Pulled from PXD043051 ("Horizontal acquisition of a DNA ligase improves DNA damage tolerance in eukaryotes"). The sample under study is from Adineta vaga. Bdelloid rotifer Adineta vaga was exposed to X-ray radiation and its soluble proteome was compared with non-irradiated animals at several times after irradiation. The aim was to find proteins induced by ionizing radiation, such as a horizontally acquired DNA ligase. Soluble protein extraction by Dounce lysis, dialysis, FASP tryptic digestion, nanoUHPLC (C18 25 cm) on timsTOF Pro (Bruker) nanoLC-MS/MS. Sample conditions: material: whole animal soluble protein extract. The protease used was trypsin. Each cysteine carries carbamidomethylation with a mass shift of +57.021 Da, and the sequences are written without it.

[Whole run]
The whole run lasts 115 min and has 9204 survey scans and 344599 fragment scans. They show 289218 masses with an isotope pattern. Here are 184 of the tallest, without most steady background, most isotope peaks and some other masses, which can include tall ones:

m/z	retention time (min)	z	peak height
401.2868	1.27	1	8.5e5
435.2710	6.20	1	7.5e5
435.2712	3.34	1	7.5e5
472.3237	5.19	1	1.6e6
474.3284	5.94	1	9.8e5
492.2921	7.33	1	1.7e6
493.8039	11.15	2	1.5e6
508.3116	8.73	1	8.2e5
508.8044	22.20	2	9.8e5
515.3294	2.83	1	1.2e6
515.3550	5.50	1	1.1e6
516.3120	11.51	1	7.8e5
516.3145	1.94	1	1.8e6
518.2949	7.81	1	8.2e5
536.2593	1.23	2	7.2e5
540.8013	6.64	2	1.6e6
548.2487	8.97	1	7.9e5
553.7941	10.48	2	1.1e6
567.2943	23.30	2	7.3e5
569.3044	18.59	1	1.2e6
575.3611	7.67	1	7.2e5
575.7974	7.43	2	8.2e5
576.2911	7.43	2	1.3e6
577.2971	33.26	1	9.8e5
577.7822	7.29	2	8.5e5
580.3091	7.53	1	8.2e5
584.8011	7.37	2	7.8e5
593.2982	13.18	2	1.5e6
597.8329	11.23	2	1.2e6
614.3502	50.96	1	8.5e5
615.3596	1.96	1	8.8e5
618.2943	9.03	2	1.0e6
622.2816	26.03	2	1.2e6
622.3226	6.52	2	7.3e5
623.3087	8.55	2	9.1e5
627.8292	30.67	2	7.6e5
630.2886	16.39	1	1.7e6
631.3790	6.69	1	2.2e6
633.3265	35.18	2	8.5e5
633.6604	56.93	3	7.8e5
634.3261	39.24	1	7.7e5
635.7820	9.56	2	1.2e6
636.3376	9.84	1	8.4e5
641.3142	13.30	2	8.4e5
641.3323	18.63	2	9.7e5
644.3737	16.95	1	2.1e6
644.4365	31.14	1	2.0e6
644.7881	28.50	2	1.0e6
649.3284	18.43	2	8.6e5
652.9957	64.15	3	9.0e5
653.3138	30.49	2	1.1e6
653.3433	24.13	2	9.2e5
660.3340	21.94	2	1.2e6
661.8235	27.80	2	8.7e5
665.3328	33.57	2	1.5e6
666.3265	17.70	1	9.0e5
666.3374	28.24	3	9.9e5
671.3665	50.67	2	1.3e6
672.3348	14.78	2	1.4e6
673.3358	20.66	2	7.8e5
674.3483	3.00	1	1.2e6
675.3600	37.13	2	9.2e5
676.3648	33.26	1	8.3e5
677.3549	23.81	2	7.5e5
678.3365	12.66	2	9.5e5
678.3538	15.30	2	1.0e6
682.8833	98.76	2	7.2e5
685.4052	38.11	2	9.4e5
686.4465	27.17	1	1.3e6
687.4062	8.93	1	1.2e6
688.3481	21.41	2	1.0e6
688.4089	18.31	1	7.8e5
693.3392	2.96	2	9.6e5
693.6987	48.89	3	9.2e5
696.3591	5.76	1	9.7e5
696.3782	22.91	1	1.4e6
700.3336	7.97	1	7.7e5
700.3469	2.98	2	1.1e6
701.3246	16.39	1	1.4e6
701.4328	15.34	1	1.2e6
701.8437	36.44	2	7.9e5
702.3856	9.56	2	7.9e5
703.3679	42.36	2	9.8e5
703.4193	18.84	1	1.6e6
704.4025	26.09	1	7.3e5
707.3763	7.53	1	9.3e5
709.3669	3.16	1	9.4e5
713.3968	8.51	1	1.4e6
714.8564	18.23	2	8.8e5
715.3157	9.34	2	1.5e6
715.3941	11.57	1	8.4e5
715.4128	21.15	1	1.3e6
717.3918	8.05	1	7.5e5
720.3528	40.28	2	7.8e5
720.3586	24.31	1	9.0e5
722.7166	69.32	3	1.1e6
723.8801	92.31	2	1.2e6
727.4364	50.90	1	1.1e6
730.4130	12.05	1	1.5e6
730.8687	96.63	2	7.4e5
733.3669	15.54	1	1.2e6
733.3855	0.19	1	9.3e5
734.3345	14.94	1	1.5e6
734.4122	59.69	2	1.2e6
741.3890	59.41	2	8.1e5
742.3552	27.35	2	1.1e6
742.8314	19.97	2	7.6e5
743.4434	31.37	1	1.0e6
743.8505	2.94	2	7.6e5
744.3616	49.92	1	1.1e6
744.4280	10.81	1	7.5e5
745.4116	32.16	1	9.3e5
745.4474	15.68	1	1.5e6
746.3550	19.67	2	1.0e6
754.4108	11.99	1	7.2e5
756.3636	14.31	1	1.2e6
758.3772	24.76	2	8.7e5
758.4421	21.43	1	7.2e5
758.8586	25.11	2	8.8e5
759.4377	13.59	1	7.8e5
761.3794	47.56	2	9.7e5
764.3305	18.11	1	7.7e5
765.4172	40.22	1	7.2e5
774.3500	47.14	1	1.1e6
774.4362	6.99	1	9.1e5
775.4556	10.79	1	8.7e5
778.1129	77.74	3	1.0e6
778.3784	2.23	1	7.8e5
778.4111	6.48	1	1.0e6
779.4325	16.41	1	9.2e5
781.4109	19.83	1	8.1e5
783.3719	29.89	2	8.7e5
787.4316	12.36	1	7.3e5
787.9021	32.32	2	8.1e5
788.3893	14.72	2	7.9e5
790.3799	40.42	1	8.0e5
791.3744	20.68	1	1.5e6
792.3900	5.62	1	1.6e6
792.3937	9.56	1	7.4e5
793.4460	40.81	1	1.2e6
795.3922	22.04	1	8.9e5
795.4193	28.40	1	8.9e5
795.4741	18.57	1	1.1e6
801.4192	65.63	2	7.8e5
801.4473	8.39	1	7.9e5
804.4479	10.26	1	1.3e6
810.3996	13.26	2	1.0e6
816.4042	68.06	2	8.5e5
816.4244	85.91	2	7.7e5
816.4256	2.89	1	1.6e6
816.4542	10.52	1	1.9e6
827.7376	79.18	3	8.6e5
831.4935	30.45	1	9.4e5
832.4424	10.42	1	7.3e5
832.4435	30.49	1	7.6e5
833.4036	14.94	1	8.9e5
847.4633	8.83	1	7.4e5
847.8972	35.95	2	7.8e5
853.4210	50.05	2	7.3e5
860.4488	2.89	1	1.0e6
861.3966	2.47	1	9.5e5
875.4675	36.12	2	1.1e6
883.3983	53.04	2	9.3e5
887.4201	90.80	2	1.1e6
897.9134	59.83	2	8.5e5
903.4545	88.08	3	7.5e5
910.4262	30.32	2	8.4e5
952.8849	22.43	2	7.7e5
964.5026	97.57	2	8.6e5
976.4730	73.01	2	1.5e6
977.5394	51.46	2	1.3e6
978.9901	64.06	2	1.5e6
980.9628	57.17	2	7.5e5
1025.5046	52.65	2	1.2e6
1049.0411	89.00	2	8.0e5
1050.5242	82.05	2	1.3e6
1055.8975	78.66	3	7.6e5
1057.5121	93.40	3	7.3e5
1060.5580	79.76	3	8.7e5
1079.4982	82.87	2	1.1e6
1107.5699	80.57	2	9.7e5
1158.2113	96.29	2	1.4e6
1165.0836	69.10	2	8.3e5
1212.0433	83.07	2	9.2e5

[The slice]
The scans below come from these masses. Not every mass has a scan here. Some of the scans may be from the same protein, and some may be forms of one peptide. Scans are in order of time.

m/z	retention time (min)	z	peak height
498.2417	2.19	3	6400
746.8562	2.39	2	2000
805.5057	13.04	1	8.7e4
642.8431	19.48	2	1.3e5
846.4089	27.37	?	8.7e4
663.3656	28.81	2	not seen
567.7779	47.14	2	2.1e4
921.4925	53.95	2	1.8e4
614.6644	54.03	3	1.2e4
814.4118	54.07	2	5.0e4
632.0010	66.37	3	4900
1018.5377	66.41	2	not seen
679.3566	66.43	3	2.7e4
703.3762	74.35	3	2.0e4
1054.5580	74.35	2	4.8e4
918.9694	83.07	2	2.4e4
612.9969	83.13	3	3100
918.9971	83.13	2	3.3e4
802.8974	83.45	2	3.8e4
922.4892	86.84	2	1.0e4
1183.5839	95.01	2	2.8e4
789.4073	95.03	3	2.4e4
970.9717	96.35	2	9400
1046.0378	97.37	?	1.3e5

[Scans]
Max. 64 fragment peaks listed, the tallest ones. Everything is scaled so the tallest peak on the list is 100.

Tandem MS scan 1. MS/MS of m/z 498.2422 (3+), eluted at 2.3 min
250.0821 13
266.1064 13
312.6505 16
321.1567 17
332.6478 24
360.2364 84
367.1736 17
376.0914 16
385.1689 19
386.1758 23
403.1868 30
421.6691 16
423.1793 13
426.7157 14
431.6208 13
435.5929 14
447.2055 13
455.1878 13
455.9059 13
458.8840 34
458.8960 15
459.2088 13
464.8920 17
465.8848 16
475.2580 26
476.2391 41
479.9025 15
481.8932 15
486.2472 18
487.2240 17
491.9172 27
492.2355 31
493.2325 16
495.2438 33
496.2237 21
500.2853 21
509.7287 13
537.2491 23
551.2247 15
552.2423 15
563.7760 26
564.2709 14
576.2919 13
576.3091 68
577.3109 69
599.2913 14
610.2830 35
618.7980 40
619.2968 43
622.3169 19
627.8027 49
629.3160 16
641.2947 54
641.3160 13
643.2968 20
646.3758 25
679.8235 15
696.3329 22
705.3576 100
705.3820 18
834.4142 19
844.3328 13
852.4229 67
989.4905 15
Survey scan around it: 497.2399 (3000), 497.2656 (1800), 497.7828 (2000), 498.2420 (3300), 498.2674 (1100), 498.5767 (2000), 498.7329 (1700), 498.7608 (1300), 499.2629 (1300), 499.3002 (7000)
Candidates, best first:
1. THQHHFETDGKR - confident
Protein: Alpha-1,4 glucan phosphorylase (EDS130_LOCUS12945, A0A814E4I3, Adineta ricciae)
Matched peaks: 360.2364: y3, 367.1736: b3, 386.1758: b6-17^2, 403.1868: internal HQH, 426.7157: y7^2, 459.2088: b7^2, 475.2580: y4, 486.2472: y8-18^2, 492.2355: parent-18^3, 495.2438: y8^2, 509.7287: b8^2, 563.7760: y9^2, 576.3091: y5, 618.7980: y10-18^2, 619.2968: y10-17^2, 627.8027: y10^2, 641.2947: b5, 696.3329: y11^2, 705.3576: y6, 834.4142: y7-18, 852.4229: y7, 989.4905: y8

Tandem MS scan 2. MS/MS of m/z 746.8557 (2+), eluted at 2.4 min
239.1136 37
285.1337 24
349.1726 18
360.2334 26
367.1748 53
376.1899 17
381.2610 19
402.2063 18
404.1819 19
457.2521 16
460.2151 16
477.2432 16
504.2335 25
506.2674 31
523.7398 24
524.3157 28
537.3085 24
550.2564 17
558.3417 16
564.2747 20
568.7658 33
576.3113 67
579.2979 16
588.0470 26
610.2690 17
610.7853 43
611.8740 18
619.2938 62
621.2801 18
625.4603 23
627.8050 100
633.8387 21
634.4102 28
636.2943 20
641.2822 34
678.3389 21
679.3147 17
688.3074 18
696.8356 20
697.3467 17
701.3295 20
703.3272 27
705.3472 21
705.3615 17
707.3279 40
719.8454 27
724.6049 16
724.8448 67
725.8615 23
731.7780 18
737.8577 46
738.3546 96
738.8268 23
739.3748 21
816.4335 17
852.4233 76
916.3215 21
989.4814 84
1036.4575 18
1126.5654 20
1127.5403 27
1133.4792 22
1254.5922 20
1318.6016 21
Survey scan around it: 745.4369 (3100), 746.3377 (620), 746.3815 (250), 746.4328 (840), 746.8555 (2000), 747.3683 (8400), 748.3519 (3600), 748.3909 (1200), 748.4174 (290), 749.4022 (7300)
The same neutral mass as scan 1, at another charge and at about the same time. The peaks in common include scan 1's b3, b5, y3, y5, y6, y7, y8 and y10^2.
Candidates, best first:
1. THQHHFETDGKR - confident
Protein: Alpha-1,4 glucan phosphorylase (EDS130_LOCUS12945, A0A814E4I3, Adineta ricciae)
Matched peaks: 239.1136: b2, 285.1337: internal HF, 360.2334: y3, 367.1748: b3, 457.2521: y4-18, 504.2335: b4, 550.2564: internal QHHF, 576.3113: y5, 619.2938: y10-17^2, 627.8050: y10^2, 641.2822: b5, 705.3472: y6, 737.8577: parent-18^2, 738.3546: parent-17^2, 852.4233: y7, 989.4814: y8, 1133.4792: b9, 1254.5922: y10, 1318.6016: b11

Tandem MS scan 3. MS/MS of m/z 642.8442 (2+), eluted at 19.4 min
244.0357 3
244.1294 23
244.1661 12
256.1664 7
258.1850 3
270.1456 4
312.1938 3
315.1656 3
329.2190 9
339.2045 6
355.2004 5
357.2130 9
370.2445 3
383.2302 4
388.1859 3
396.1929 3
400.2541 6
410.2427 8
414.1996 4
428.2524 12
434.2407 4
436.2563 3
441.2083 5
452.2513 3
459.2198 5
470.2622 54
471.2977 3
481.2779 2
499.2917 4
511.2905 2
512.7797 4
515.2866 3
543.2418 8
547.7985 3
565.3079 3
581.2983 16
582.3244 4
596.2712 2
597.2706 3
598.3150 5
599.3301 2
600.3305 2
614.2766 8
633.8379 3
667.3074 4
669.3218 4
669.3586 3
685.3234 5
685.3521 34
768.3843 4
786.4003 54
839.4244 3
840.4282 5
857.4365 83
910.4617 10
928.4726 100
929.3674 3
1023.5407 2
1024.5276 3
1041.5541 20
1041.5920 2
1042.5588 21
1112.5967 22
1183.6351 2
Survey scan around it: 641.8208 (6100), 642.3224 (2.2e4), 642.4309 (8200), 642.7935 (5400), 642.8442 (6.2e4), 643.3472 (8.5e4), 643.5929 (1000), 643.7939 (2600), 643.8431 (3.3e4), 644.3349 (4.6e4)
Candidates, best first:
1. TAALAATSQPEPK - confident
Protein: RRM domain-containing protein (IZO911_LOCUS5245, A0A819CEQ5, Adineta steineri)
Matched peaks: 244.1294: b3, 244.1661: y2, 256.1664: internal AAL, 329.2190: a4, 339.2045: b4-18, 355.2004: y3-18, 357.2130: b4, 388.1859: internal ATSQ, 400.2541: a5, 410.2427: b5-18, 414.1996: internal TSQP, 428.2524: b5, 452.2513: y4-18, 470.2622: y4, 481.2779: b6-18, 499.2917: b6, 547.7985: y11-18^2, 581.2983: y5-17, 582.3244: b7-18, 598.3150: y5, 600.3305: b7, 633.8379: parent-18^2, 669.3586: b8-18, 685.3521: y6, 768.3843: y7-18, 786.4003: y7, 839.4244: y8-18, 857.4365: y8, 910.4617: y9-18, 928.4726: y9, 1023.5407: y10-18, 1024.5276: y10-17, 1041.5541: y10, 1042.5588: y10+i, 1112.5967: y11, 1183.6351: y12

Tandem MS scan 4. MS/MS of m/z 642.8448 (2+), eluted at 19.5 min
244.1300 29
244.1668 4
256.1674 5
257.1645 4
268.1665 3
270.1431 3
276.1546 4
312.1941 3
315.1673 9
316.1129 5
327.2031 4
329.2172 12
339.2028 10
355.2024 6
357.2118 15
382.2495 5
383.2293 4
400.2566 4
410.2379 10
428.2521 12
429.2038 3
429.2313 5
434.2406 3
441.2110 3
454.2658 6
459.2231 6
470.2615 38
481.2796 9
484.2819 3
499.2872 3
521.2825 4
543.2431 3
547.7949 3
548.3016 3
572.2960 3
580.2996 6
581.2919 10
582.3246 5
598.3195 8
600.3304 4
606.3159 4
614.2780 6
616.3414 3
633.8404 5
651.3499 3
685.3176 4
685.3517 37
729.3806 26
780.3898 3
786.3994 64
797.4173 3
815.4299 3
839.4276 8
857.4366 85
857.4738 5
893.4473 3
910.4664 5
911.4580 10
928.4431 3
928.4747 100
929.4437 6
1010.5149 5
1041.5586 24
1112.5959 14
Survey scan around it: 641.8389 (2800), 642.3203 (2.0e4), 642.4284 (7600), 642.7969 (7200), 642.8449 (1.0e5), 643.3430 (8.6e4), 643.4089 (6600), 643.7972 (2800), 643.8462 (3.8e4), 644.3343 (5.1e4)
Same precursor as scan 3 and at about the same time. The peaks in common include scan 3's y4, y5, y6, y7, y8, y9, y10 and y11.
Candidates, best first:
1. TAALAATSQPEPK - confident
Protein: RRM domain-containing protein (IZO911_LOCUS5245, A0A819CEQ5, Adineta steineri)
Matched peaks: 244.1300: b3, 244.1668: y2, 256.1674: internal AAL, 327.2031: internal AALA, 329.2172: a4, 339.2028: b4-18, 357.2118: b4, 400.2566: a5, 410.2379: b5-18, 428.2521: b5, 470.2615: y4, 481.2796: b6-18, 499.2872: b6, 521.2825: y10^2, 547.7949: y11-18^2, 548.3016: y11-18^2+i, 581.2919: y5-17, 582.3246: b7-18, 598.3195: y5, 600.3304: b7, 633.8404: parent-18^2, 685.3517: y6, 786.3994: y7, 797.4173: b9-18, 815.4299: b9, 839.4276: y8-18, 857.4366: y8, 910.4664: y9-18, 928.4747: y9, 1041.5586: y10, 1112.5959: y11

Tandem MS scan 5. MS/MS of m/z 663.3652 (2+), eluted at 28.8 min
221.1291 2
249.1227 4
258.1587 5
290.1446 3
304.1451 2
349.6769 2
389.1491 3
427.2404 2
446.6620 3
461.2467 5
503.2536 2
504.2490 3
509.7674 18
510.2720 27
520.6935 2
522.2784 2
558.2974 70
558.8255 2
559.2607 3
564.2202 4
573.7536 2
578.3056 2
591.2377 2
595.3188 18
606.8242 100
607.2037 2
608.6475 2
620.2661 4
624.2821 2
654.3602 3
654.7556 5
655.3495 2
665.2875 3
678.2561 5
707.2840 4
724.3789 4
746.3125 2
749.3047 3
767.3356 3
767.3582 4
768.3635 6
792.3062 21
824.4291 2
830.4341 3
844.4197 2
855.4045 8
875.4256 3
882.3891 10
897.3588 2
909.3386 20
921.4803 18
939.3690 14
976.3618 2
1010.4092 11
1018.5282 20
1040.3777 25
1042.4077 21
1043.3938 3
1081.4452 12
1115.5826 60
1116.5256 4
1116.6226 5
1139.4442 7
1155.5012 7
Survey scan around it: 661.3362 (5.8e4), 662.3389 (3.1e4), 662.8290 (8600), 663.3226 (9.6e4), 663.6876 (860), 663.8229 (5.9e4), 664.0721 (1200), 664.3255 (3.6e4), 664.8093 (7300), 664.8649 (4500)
Candidates, best first: unknown

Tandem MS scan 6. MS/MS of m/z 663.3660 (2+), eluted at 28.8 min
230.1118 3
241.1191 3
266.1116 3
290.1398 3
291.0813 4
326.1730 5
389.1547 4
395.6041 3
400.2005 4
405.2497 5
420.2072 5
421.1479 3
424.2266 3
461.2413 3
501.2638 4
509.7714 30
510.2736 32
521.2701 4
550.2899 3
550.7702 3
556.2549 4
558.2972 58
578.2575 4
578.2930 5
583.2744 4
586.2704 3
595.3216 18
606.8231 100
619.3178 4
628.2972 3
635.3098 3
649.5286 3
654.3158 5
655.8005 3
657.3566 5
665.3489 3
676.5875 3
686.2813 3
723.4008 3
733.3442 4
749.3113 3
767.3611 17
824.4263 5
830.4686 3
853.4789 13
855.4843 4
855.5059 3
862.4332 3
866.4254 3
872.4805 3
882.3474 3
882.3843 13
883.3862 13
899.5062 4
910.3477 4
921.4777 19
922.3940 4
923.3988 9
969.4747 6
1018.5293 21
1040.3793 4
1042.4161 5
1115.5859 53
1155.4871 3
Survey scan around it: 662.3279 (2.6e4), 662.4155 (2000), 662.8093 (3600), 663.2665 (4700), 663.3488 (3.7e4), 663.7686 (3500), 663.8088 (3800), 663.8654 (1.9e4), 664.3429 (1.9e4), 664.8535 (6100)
Candidates, best first: no reliable match

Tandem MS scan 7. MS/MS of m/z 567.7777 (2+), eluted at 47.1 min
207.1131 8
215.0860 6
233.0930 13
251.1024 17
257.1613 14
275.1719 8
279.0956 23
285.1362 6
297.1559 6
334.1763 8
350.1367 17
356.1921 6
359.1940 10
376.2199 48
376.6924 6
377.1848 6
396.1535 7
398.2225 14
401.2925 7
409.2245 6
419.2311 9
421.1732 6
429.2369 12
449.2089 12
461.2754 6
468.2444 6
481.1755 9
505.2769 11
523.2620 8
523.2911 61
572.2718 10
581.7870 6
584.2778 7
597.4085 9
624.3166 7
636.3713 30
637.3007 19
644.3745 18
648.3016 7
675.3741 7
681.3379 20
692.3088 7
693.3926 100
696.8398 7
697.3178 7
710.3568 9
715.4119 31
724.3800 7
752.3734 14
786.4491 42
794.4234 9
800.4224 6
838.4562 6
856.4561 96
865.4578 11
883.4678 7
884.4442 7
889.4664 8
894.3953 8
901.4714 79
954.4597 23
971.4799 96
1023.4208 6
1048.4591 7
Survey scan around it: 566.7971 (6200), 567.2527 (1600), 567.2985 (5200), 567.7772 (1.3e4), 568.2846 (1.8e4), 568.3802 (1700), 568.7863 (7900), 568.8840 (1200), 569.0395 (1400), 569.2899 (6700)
Candidates, best first:
1. YDYGIFTQK - confident
Protein: Alpha-1,4 glucan phosphorylase (EDS130_LOCUS12945, A0A814E4I3, Adineta ricciae)
Matched peaks: 251.1024: a2, 257.1613: y2-18, 275.1719: y2, 279.0956: b2, 334.1763: internal YGI, 359.1940: y3-17, 376.2199: y3, 377.1848: internal FTQ, 419.2311: internal GIFT, 481.1755: b4-18, 505.2769: y4-18, 523.2911: y4, 636.3713: y5, 675.3741: y6-18, 693.3926: y6, 838.4562: y7-18, 856.4561: y7, 954.4597: y8-17, 971.4799: y8

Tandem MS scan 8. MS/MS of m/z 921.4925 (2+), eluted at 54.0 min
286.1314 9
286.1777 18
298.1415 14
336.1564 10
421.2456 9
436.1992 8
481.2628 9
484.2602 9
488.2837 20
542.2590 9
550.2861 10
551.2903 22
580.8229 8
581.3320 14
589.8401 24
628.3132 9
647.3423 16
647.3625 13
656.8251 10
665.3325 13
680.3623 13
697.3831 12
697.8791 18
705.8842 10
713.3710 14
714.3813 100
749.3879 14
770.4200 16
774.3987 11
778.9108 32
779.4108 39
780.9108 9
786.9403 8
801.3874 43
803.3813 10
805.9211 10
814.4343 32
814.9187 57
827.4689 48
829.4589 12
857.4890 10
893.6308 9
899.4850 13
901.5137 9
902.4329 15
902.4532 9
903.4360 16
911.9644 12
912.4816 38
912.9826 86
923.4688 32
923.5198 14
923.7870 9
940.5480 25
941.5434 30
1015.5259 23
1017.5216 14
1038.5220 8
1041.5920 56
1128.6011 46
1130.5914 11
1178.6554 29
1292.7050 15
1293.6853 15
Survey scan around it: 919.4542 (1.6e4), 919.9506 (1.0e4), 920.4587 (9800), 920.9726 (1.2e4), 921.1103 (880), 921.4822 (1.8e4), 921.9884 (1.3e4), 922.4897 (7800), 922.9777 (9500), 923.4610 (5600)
Candidates, best first:
1. TIAYTNHTLLPEALER - confident
Protein: Alpha-1,4 glucan phosphorylase (EDS130_LOCUS12945, A0A814E4I3, Adineta ricciae)
Matched peaks: 286.1777: b3, 298.1415: internal PEA, 336.1564: internal AYT, 488.2837: y4, 550.2861: b5, 580.8229: y10-18^2, 589.8401: y10^2, 697.3831: y12^2, 697.8791: y12^2+i, 713.3710: b13^2, 714.3813: y6, 778.9108: y13^2, 779.4108: y13^2+i, 801.3874: b7, 805.9211: y14-17^2, 814.4343: y14^2, 827.4689: y7, 902.4329: b8, 903.4360: b8+i, 912.4816: parent-18^2, 912.9826: parent-17^2, 923.5198: y8-17, 940.5480: y8, 1015.5259: b9, 1041.5920: y9, 1128.6011: b10, 1178.6554: y10, 1292.7050: y11

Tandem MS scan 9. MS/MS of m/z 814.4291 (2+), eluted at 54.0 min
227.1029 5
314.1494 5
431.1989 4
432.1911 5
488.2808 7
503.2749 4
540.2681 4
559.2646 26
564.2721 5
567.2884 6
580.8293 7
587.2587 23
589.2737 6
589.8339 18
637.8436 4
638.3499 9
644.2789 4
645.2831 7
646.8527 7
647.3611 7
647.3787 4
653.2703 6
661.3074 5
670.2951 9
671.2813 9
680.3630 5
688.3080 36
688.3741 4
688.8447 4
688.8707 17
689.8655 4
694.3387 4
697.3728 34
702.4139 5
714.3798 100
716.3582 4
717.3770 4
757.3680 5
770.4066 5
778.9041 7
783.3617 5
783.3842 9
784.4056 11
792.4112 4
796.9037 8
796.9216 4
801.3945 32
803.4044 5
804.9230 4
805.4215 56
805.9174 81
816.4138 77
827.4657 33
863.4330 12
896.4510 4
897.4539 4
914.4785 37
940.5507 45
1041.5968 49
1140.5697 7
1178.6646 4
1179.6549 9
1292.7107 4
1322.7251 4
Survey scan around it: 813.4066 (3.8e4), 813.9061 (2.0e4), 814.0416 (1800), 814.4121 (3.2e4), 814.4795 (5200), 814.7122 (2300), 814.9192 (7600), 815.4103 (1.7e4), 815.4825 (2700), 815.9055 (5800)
Relative to scan 8, the neutral mass is about 214.13 Da lighter. Shared peaks include scan 8's y7, y8, y9, y10, y10^2, y11, y12^2 and y13^2. Moved by the same mass: that scan's b7 to 587.2587 (b5 here), b8 to 688.3080 (b6 here), b9 to 801.3945 (b7 here), b10 to 914.4785 (b8 here).
Candidates, best first:
1. AYTNHTLLPEALER - confident
Protein: Alpha-1,4 glucan phosphorylase (EDS130_LOCUS12945, A0A814E4I3, Adineta ricciae)
Matched peaks: 227.1029: internal PE, 432.1911: b4-18, 488.2808: y4, 540.2681: internal PEALE, 559.2646: a5, 580.8293: y10-18^2, 587.2587: b5, 589.8339: y10^2, 637.8436: y11-18^2, 638.3499: y11-17^2, 646.8527: y11^2, 670.2951: b6-18, 671.2813: b6-17, 688.3080: b6, 688.3741: y12-18^2, 688.8707: y12-17^2, 697.3728: y12^2, 714.3798: y6, 770.4066: y13-17^2, 778.9041: y13^2, 783.3842: b7-18, 801.3945: b7, 805.4215: parent-18^2, 805.9174: parent-17^2, 827.4657: y7, 897.4539: b8-17, 914.4785: b8, 940.5507: y8, 1041.5968: y9, 1140.5697: b10, 1178.6646: y10, 1292.7107: y11

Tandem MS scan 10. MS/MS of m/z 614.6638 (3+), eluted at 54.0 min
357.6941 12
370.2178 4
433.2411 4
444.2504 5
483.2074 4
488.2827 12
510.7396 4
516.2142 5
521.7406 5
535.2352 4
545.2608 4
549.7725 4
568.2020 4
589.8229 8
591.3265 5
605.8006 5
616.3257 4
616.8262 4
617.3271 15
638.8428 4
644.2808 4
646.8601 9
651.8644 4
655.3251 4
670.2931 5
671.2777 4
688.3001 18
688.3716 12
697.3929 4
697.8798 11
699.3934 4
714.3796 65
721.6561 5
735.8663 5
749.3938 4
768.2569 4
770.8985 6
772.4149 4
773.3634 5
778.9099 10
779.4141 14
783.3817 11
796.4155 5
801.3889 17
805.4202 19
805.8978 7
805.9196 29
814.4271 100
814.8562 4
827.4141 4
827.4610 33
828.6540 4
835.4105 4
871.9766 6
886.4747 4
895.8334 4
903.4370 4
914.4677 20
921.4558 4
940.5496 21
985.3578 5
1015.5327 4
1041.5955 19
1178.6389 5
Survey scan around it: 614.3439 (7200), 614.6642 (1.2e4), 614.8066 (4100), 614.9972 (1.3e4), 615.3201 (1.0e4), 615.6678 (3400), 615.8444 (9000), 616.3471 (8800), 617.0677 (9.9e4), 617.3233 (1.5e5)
Same neutral mass as scan 8, in a different charge state and at about the same time. Recurring here: that scan's b9, y4, y6, y7, y8, y9, y13^2 and y14^2.
Candidates, best first:
1. TIAYTNHTLLPEALER - confident
Protein: Alpha-1,4 glucan phosphorylase (EDS130_LOCUS12945, A0A814E4I3, Adineta ricciae)
Matched peaks: 357.6941: y6^2, 488.2827: y4, 589.8229: y10^2, 617.3271: y5, 646.8601: y11^2, 688.3716: y12-18^2, 714.3796: y6, 778.9099: y13^2, 779.4141: y13^2+i, 783.3817: b7-18, 801.3889: b7, 805.4202: y14-18^2, 805.9196: y14-17^2, 814.4271: y14^2, 827.4610: y7, 940.5496: y8, 1015.5327: b9, 1041.5955: y9

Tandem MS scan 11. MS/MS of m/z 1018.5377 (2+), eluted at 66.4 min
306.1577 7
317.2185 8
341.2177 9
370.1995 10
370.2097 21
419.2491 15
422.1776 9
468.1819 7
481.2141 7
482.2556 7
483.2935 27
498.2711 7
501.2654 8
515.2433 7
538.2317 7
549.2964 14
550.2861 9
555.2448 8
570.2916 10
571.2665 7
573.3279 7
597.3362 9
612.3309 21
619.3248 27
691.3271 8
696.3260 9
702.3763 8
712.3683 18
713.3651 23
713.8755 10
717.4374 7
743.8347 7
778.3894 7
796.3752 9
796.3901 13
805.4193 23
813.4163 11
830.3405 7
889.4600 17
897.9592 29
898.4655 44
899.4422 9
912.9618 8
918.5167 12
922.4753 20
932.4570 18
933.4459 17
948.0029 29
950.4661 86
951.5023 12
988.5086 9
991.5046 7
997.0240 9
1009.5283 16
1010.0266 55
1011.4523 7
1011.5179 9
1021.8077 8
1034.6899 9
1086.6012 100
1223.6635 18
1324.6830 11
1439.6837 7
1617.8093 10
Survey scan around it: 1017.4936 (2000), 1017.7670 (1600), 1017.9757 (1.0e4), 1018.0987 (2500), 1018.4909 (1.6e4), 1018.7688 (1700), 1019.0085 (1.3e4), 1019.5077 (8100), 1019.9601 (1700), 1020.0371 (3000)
Candidates, best first:
1. AAVQLNDTHPALSVAELMR - confident
Protein: Alpha-1,4 glucan phosphorylase (EDS130_LOCUS12945, A0A814E4I3, Adineta ricciae)
Matched peaks: 306.1577: y2, 341.2177: internal VQL, 370.2097: b4, 419.2491: y3, 468.1819: internal NDTH, 483.2935: b5, 597.3362: b6, 612.3309: y11^2, 619.3248: y5, 712.3683: b7, 796.3901: b8-17, 805.4193: y7, 813.4163: b8, 889.4600: y16-17^2, 897.9592: y16^2, 898.4655: y16^2+i, 918.5167: y8, 922.4753: b18-18^2, 932.4570: b9-18, 933.4459: b9-17, 950.4661: b9, 1009.5283: parent-18^2, 1010.0266: parent-17^2, 1086.6012: y10, 1223.6635: y11, 1324.6830: y12, 1617.8093: b16

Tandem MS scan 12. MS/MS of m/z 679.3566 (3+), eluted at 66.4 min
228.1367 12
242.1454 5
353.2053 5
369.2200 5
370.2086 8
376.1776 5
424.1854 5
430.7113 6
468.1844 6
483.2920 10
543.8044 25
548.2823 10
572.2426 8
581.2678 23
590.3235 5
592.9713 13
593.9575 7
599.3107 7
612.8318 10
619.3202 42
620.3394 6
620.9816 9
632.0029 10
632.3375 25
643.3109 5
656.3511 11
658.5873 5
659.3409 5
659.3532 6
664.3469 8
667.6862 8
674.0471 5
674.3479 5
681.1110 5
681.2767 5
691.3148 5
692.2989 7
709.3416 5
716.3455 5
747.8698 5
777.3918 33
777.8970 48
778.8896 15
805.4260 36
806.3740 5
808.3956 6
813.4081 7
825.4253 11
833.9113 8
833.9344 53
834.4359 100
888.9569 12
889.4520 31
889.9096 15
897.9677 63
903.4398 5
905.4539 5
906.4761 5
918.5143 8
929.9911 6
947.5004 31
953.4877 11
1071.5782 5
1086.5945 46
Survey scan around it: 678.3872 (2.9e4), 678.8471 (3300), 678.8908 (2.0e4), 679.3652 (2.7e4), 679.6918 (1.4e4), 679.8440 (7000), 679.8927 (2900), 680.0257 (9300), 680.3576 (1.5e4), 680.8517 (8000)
The same neutral mass as scan 11, in a different charge state and at about the same time. Shared peaks include that scan's b4, b5, b8, y5, y7, y8, y10 and y16^2.
Candidates, best first:
1. AAVQLNDTHPALSVAELMR - confident
Protein: Alpha-1,4 glucan phosphorylase (EDS130_LOCUS12945, A0A814E4I3, Adineta ricciae)
Matched peaks: 228.1367: internal VQ, 242.1454: b3, 370.2086: b4, 468.1844: internal NDTH, 483.2920: b5, 543.8044: y10^2, 548.2823: y4, 619.3202: y5, 632.0029: y17^3, 777.3918: y14^2, 777.8970: y14^2+i, 805.4260: y7, 813.4081: b8, 825.4253: y15-17^2, 833.9344: y15^2, 834.4359: y15^2+i, 888.9569: y16-18^2, 889.4520: y16-17^2, 897.9677: y16^2, 918.5143: y8, 947.5004: y17^2, 1086.5945: y10

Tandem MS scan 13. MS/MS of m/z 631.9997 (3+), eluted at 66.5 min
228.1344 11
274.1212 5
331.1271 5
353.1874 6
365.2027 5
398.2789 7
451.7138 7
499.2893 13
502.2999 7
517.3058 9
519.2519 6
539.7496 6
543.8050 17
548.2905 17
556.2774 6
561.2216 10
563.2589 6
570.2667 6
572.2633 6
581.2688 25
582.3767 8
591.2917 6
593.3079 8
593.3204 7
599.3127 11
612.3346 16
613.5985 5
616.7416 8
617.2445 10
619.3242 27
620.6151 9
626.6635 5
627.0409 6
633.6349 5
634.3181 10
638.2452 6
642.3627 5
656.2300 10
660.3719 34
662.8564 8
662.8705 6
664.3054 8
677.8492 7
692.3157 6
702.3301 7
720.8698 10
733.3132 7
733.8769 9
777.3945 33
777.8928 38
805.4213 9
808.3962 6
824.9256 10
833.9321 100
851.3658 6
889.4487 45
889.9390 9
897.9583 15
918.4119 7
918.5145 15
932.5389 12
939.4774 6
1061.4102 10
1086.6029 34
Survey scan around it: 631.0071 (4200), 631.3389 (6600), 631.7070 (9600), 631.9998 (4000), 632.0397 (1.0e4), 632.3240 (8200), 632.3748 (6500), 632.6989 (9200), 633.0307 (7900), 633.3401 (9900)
Against scan 12, the neutral mass is about 142.07 Da lighter. The peaks in common include that scan's y5, y7, y8, y10, y10^2, y14^2, y15^2 and y16^2. Moved by the same mass: that scan's b4 to 228.1344 (b2 here).
Candidates, best first:
1. VQLNDTHPALSVAELMR - confident
Protein: Alpha-1,4 glucan phosphorylase (EDS130_LOCUS12945, A0A814E4I3, Adineta ricciae)
Matched peaks: 228.1344: b2, 331.1271: internal NDT, 543.8050: y10^2, 548.2905: y4, 612.3346: y11^2, 619.3242: y5, 662.8564: y12^2, 777.3945: y14^2, 777.8928: y14^2+i, 805.4213: y7, 808.3962: b7, 824.9256: y15-18^2, 833.9321: y15^2, 889.4487: y16-17^2, 897.9583: y16^2, 918.5145: y8, 1086.6029: y10

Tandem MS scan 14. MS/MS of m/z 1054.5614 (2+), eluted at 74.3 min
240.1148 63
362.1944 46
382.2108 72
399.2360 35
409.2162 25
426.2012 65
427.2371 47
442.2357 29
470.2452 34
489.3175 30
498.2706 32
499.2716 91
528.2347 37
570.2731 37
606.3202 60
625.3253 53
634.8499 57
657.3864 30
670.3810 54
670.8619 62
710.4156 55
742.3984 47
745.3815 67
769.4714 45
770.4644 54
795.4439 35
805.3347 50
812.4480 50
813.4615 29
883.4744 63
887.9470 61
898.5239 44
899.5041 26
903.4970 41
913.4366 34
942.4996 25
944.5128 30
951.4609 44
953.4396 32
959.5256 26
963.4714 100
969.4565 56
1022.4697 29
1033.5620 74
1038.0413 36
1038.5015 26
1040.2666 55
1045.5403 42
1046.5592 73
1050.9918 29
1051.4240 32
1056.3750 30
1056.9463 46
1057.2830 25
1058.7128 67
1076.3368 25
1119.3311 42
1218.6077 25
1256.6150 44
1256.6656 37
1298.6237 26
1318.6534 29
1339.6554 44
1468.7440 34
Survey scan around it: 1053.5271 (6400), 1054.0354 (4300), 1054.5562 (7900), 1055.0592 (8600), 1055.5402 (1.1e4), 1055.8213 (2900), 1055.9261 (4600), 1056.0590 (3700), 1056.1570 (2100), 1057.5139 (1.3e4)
Candidates, best first:
1. AANAVAAAEAELQELPLRDR - probable
Protein: RRM domain-containing protein (IZO911_LOCUS5245, A0A819CEQ5, Adineta steineri)
Matched peaks: 399.2360: a5, 409.2162: b5-18, 427.2371: b5, 498.2706: b6, 634.8499: y10^2, 670.3810: y11^2, 769.4714: y6, 898.5239: y7, 951.4609: b11-18, 969.4565: b11, 1045.5403: parent-18^2, 1339.6554: b14

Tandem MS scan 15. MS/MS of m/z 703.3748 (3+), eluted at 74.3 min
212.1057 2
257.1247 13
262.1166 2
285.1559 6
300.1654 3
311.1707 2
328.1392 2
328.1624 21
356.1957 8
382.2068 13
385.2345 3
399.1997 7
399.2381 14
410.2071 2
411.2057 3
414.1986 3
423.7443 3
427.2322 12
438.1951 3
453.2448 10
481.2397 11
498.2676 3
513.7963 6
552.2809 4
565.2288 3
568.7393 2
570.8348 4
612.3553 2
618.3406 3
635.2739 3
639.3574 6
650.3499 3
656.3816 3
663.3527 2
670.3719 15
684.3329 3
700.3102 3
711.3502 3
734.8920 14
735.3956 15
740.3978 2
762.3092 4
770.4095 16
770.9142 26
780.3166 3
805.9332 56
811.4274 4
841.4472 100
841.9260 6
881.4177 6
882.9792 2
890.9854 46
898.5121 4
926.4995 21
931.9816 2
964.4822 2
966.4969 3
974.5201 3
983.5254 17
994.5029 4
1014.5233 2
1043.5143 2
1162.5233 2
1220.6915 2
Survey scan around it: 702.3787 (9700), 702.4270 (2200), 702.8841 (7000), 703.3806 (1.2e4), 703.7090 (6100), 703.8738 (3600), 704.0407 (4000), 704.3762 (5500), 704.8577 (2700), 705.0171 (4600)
The same neutral mass as scan 14, in a different charge state and at about the same time. Recurring here: that scan's b5, b6, y7 and y11^2.
Candidates, best first:
1. AANAVAAAEAELQELPLRDR - confident
Protein: RRM domain-containing protein (IZO911_LOCUS5245, A0A819CEQ5, Adineta steineri)
Matched peaks: 257.1247: b3, 285.1559: internal NAV, 300.1654: a4, 328.1624: b4, 356.1957: internal ANAV, 385.2345: y6^2, 399.2381: a5, 410.2071: b5-17, 427.2322: b5, 481.2397: b6-17, 498.2676: b6, 552.2809: b7-17, 639.3574: y5-17, 656.3816: y5, 670.3719: y11^2, 734.8920: y12^2, 735.3956: y12^2+i, 770.4095: y13^2, 770.9142: y13^2+i, 805.9332: y14^2, 841.4472: y15^2, 890.9854: y16^2, 898.5121: y7, 926.4995: y17^2, 974.5201: y18-18^2, 983.5254: y18^2

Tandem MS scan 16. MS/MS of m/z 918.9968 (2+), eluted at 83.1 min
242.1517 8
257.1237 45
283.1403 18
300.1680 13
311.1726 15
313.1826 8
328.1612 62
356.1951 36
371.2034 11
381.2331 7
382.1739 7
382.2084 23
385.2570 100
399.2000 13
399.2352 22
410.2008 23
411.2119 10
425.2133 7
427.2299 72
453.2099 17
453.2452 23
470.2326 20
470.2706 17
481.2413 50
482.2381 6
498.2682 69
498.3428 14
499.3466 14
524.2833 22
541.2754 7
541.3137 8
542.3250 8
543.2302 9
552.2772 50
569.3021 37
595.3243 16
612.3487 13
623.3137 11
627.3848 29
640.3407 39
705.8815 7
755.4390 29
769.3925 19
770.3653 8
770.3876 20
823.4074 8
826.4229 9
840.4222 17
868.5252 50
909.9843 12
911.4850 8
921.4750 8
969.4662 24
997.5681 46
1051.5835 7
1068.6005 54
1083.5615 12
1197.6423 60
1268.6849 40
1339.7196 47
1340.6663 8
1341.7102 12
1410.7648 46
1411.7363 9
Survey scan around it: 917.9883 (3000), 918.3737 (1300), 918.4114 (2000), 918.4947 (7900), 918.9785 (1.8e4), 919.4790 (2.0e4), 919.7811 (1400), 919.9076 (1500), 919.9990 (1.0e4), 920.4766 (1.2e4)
Relative to scan 15, this peptide measures about 271.12 Da lighter. The peaks in common include scan 15's b3, b4, b5 and b6. Shifted by that mass, divided by the ion's charge: scan 15's y5 to 385.2570 (y3 here), y7 to 627.3848 (y5 here), y15^2 to 705.8815 (y13^2 here).
Candidates, best first:
1. AANAVAAAEAELQELPLR - confident
Protein: RRM domain-containing protein (IZO911_LOCUS5245, A0A819CEQ5, Adineta steineri)
Matched peaks: 242.1517: internal LQ, 257.1237: b3, 300.1680: a4, 328.1612: b4, 356.1951: internal ANAV, 385.2570: y3, 399.2352: a5, 410.2008: b5-17, 427.2299: b5, 470.2706: a6, 481.2413: b6-17, 498.2682: b6, 498.3428: y4, 552.2772: b7-17, 569.3021: b7, 612.3487: a8, 623.3137: b8-17, 627.3848: y5, 640.3407: b8, 705.8815: y13^2, 755.4390: y6, 769.3925: b9, 823.4074: b10-17, 840.4222: b10, 868.5252: y7, 909.9843: parent-18^2, 969.4662: b11, 997.5681: y8, 1051.5835: y9-17, 1068.6005: y9, 1197.6423: y10, 1268.6849: y11, 1339.7196: y12, 1410.7648: y13

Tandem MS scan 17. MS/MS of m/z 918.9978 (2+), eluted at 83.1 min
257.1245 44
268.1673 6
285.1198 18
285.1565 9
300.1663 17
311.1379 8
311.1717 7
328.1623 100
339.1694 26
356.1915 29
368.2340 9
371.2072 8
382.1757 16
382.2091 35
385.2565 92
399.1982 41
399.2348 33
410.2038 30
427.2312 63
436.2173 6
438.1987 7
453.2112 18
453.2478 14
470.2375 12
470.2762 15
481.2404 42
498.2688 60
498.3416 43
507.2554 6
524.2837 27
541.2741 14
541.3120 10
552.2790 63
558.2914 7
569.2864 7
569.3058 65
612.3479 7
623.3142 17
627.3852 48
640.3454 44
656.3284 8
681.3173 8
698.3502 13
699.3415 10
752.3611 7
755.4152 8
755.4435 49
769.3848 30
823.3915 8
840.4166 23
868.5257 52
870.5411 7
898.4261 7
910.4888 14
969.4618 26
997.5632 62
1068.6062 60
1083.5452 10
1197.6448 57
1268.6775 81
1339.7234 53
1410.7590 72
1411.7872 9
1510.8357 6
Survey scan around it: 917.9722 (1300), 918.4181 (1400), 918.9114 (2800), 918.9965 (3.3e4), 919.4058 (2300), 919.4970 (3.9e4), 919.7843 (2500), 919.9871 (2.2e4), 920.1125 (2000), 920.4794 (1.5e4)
The same precursor as scan 16 and at about the same time. Shared peaks include scan 16's y6, y7, y8, y9, y10, y11, y12 and y13.
Candidates, best first:
1. AANAVAAAEAELQELPLR - confident
Protein: RRM domain-containing protein (IZO911_LOCUS5245, A0A819CEQ5, Adineta steineri)
Matched peaks: 257.1245: b3, 285.1565: internal NAV, 300.1663: a4, 311.1379: b4-17, 328.1623: b4, 356.1915: internal ANAV, 368.2340: y3-17, 385.2565: y3, 399.2348: a5, 410.2038: b5-17, 427.2312: b5, 470.2762: a6, 481.2404: b6-17, 498.2688: b6, 498.3416: y4, 541.3120: a7, 552.2790: b7-17, 569.3058: b7, 612.3479: a8, 623.3142: b8-17, 627.3852: y5, 640.3454: b8, 752.3611: b9-17, 755.4152: y14^2, 755.4435: y6, 769.3848: b9, 823.3915: b10-17, 840.4166: b10, 868.5257: y7, 910.4888: parent-17^2, 969.4618: b11, 997.5632: y8, 1068.6062: y9, 1197.6448: y10, 1268.6775: y11, 1339.7234: y12, 1410.7590: y13

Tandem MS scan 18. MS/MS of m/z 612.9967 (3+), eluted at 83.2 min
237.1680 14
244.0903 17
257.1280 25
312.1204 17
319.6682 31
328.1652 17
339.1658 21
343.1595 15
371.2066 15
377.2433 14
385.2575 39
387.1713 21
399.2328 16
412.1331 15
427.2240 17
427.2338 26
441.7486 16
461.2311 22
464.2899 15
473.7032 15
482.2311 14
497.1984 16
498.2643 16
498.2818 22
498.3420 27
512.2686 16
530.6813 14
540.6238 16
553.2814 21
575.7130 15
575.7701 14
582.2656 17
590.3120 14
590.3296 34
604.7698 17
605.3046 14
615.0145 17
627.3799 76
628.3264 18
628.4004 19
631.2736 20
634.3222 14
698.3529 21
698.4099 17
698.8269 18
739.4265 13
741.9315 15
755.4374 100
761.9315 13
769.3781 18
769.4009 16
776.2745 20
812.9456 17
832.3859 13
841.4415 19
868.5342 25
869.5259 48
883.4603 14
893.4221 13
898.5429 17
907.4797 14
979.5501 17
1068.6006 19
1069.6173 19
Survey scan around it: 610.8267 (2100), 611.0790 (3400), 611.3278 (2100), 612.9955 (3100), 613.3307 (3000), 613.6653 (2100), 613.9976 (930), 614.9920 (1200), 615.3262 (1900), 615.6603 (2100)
The same neutral mass as scan 16, in a different charge state and at about the same time. The peaks in common include scan 16's b6, b9, y3, y4, y5, y6, y7 and y9.
Candidates, best first:
1. AANAVAAAEAELQELPLR - confident
Protein: RRM domain-containing protein (IZO911_LOCUS5245, A0A819CEQ5, Adineta steineri)
Matched peaks: 257.1280: b3, 328.1652: b4, 343.1595: internal AAAE, 385.2575: y3, 399.2328: a5, 427.2338: b5, 498.2643: b6, 498.3420: y4, 590.3296: y10-18^2, 627.3799: y5, 755.4374: y6, 769.3781: b9, 868.5342: y7, 883.4603: y17^2, 979.5501: y8-18, 1068.6006: y9

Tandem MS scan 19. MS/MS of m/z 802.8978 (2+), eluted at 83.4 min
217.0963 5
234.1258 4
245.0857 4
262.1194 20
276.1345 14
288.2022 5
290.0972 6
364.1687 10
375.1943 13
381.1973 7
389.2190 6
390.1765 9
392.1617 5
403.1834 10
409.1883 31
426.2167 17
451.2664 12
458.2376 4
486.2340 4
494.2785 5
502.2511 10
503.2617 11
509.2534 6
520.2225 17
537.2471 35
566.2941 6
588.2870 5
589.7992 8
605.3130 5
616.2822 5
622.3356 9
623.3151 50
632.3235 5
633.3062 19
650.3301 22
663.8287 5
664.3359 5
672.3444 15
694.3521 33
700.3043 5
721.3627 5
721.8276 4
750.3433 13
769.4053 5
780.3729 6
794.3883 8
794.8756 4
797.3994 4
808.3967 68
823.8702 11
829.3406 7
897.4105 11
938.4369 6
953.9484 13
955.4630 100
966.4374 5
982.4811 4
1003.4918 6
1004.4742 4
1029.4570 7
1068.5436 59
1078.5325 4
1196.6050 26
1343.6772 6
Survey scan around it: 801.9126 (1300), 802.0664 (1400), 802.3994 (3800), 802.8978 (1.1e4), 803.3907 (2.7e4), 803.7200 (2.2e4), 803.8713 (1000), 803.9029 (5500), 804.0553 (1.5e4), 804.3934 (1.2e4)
Candidates, best first:
1. FNFQLFNAGDYIR - confident
Protein: Alpha-1,4 glucan phosphorylase (EDS130_LOCUS12945, A0A814E4I3, Adineta ricciae)
Matched peaks: 234.1258: a2, 262.1194: b2, 276.1345: internal FQ, 288.2022: y2, 389.2190: internal FQL, 390.1765: internal NFQ, 392.1617: b3-17, 409.1883: b3, 451.2664: y3, 503.2617: internal NFQL, 509.2534: a4, 520.2225: b4-17, 537.2471: b4, 566.2941: y4, 589.7992: y10-18^2, 622.3356: a5, 623.3151: y5, 632.3235: b5-18, 633.3062: b5-17, 650.3301: b5, 663.8287: y11-17^2, 664.3359: y11-17^2+i, 672.3444: y11^2, 694.3521: y6, 769.4053: a6, 780.3729: b6-17, 794.3883: parent-17^2, 797.3994: b6, 808.3967: y7, 938.4369: y8-17, 955.4630: y8, 982.4811: b8, 1068.5436: y9, 1196.6050: y10, 1343.6772: y11

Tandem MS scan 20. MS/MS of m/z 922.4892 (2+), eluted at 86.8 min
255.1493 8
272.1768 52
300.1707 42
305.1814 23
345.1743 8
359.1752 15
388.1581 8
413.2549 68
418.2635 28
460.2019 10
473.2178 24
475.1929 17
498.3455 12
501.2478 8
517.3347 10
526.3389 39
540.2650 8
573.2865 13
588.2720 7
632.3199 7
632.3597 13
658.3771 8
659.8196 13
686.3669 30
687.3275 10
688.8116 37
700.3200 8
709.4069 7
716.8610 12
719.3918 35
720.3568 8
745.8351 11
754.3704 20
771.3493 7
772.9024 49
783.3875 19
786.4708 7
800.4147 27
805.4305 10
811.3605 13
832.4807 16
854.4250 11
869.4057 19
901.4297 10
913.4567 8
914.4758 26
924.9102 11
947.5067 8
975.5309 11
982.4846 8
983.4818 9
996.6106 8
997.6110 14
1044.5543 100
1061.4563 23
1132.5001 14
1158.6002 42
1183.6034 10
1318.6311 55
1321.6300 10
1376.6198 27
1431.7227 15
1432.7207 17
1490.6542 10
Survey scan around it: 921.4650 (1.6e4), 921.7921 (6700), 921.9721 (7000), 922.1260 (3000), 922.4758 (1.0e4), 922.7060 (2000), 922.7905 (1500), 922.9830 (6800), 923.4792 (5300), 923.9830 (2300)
Candidates, best first: unknown

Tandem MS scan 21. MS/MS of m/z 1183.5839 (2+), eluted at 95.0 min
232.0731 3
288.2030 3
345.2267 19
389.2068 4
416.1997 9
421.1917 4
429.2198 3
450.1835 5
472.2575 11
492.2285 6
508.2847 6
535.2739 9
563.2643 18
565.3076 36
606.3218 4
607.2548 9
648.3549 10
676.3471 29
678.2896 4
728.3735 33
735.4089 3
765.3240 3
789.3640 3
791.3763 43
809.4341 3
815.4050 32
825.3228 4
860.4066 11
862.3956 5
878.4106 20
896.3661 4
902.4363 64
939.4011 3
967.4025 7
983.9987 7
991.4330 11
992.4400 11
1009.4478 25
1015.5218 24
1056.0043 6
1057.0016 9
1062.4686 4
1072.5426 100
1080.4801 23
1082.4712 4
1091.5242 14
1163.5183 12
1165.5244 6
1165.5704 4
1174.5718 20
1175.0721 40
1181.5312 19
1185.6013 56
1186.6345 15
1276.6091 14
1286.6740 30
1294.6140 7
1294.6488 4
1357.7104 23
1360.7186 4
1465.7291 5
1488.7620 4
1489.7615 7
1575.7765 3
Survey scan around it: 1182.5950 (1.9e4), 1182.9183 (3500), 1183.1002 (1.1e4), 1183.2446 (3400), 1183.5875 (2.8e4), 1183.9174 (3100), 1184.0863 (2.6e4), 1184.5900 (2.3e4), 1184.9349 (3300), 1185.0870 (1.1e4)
Candidates, best first:
1. LAACFLDSMATLGLSSYGYGLR - confident
Protein: a variant or close relative of Alpha-1,4 glucan phosphorylase (EDS130_LOCUS12945, A0A814E4I3, Adineta ricciae)
Matched peaks: 232.0731: internal AC, 288.2030: y2, 345.2267: y3, 416.1997: b4, 421.1917: internal CFL, 450.1835: internal AACF, 492.2285: internal ACFL, 508.2847: y4, 563.2643: b5, 565.3076: y5, 648.3549: a6, 676.3471: b6, 728.3735: y6, 791.3763: b7, 815.4050: y7, 860.4066: b8-18, 878.4106: b8, 902.4363: y8, 991.4330: b9-18, 992.4400: b9-18+i, 1009.4478: b9, 1015.5218: y9, 1056.0043: y19^2, 1062.4686: b10-18, 1072.5426: y10, 1080.4801: b10, 1091.5242: y20^2, 1163.5183: b11-18, 1174.5718: parent-18^2, 1175.0721: parent-17^2, 1181.5312: b11, 1276.6091: b12-18, 1286.6740: y12, 1294.6140: b12, 1357.7104: y13, 1488.7620: y14, 1489.7615: y14+i, 1575.7765: y15

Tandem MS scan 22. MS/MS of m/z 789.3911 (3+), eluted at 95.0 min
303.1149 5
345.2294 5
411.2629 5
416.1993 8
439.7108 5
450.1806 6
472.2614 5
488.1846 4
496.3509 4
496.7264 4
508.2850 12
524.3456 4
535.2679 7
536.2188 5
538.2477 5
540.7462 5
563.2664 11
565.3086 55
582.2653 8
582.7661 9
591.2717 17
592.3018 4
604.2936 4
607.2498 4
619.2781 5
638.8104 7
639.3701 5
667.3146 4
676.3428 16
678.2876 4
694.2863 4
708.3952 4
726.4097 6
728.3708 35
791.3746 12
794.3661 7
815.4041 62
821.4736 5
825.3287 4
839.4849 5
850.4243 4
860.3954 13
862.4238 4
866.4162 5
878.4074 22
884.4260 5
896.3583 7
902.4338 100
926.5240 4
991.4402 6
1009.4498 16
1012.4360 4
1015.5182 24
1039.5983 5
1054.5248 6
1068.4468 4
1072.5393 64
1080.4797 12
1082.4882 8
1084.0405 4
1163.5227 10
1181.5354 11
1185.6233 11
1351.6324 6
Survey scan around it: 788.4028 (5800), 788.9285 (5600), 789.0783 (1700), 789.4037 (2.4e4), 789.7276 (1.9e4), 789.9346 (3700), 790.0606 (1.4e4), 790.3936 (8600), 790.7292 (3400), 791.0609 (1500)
Same neutral mass as scan 21, at another charge and at about the same time. Shared peaks include that scan's y3, y4, y5, y6, y7, y8, y9 and y10.
Candidates, best first:
1. LAACFLDSMATLGLSSYGYGLR - confident
Protein: a variant or close relative of Alpha-1,4 glucan phosphorylase (EDS130_LOCUS12945, A0A814E4I3, Adineta ricciae)
Matched peaks: 345.2294: y3, 416.1993: b4, 450.1806: internal AACF, 508.2850: y4, 535.2679: a5, 536.2188: internal CFLD, 563.2664: b5, 565.3086: y5, 676.3428: b6, 728.3708: y6, 791.3746: b7, 815.4041: y7, 860.3954: b8-18, 878.4074: b8, 884.4260: y8-18, 902.4338: y8, 991.4402: b9-18, 1009.4498: b9, 1015.5182: y9, 1054.5248: y10-18, 1072.5393: y10, 1080.4797: b10, 1163.5227: b11-18, 1181.5354: b11, 1185.6233: y11, 1351.6324: b13

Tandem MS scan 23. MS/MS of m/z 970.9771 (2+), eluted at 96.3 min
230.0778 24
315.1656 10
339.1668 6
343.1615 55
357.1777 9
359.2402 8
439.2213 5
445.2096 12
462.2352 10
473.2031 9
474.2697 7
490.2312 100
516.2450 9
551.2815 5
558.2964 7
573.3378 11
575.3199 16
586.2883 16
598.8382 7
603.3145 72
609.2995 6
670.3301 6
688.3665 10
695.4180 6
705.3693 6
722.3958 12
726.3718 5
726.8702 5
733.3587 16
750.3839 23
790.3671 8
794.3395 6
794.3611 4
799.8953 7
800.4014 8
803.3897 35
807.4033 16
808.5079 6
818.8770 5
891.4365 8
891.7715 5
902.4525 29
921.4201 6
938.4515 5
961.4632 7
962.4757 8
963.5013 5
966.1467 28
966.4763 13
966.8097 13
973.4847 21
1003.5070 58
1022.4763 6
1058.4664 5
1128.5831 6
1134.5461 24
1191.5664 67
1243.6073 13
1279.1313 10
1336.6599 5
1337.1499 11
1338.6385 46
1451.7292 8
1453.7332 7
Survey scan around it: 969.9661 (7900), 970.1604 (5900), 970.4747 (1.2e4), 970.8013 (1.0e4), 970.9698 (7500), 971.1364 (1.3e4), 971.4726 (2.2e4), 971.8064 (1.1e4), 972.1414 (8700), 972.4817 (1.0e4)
Candidates, best first:
1. DNIFIFGMTVDDVDALR - confident
Protein: a variant or close relative of Alpha-1,4 glucan phosphorylase (EDS130_LOCUS12945, A0A814E4I3, Adineta ricciae)
Matched peaks: 230.0778: b2, 315.1656: a3, 343.1615: b3, 359.2402: y3, 462.2352: a4, 473.2031: b4-17, 474.2697: y4, 490.2312: b4, 573.3378: y5, 575.3199: a5, 586.2883: b5-17, 603.3145: b5, 688.3665: y6, 726.3718: y13^2, 726.8702: y13^2+i, 733.3587: b6-17, 750.3839: b6, 799.8953: y14^2, 800.4014: y14^2+i, 803.3897: y7, 807.4033: b7, 902.4525: y8, 921.4201: b8-17, 938.4515: b8, 1003.5070: y9, 1022.4763: b9-17, 1134.5461: y10, 1191.5664: y11, 1338.6385: y12, 1451.7292: y13

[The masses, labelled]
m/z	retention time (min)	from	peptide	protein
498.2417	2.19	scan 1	THQHHFETDGKR	Alpha-1,4 glucan phosphorylase (A0A814E4I3)
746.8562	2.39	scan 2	THQHHFETDGKR	Alpha-1,4 glucan phosphorylase (A0A814E4I3)
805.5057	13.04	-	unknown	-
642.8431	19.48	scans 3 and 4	TAALAATSQPEPK	RRM domain-containing protein (A0A819CEQ5)
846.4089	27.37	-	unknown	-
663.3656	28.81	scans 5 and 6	unknown	-
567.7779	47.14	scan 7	YDYGIFTQK	Alpha-1,4 glucan phosphorylase (A0A814E4I3)
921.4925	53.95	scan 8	TIAYTNHTLLPEALER	Alpha-1,4 glucan phosphorylase (A0A814E4I3)
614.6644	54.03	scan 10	TIAYTNHTLLPEALER	Alpha-1,4 glucan phosphorylase (A0A814E4I3)
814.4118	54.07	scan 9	AYTNHTLLPEALER	Alpha-1,4 glucan phosphorylase (A0A814E4I3)
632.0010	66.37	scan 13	VQLNDTHPALSVAELMR	Alpha-1,4 glucan phosphorylase (A0A814E4I3)
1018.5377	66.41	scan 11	AAVQLNDTHPALSVAELMR	Alpha-1,4 glucan phosphorylase (A0A814E4I3)
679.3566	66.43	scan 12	AAVQLNDTHPALSVAELMR	Alpha-1,4 glucan phosphorylase (A0A814E4I3)
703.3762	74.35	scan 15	AANAVAAAEAELQELPLRDR	RRM domain-containing protein (A0A819CEQ5)
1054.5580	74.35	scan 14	AANAVAAAEAELQELPLRDR	RRM domain-containing protein (A0A819CEQ5)
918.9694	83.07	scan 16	AANAVAAAEAELQELPLR	RRM domain-containing protein (A0A819CEQ5)
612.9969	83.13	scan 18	AANAVAAAEAELQELPLR	RRM domain-containing protein (A0A819CEQ5)
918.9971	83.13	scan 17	AANAVAAAEAELQELPLR	RRM domain-containing protein (A0A819CEQ5)
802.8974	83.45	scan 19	FNFQLFNAGDYIR	Alpha-1,4 glucan phosphorylase (A0A814E4I3)
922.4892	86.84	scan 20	unknown	-
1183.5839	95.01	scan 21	LAACFLDSMATLGLSSYGYGLR	a variant or close relative of Alpha-1,4 glucan phosphorylase (A0A814E4I3)
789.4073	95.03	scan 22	LAACFLDSMATLGLSSYGYGLR	a variant or close relative of Alpha-1,4 glucan phosphorylase (A0A814E4I3)
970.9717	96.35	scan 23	DNIFIFGMTVDDVDALR	a variant or close relative of Alpha-1,4 glucan phosphorylase (A0A814E4I3)
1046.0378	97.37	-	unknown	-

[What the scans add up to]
- Scans 1, 2, 7, 8, 9, 10, 11, 12, 13, 19, 21, 22 and 23: 9 peptides of Alpha-1,4 glucan phosphorylase (EDS130_LOCUS12945, A0A814E4I3, Adineta ricciae) or of its close relatives.
- Scans 3, 4, 14, 15, 16, 17 and 18: 3 peptides of RRM domain-containing protein (IZO911_LOCUS5245, A0A819CEQ5, Adineta steineri). These scans cover residues 118-130 and 167-186 of its 358 residues.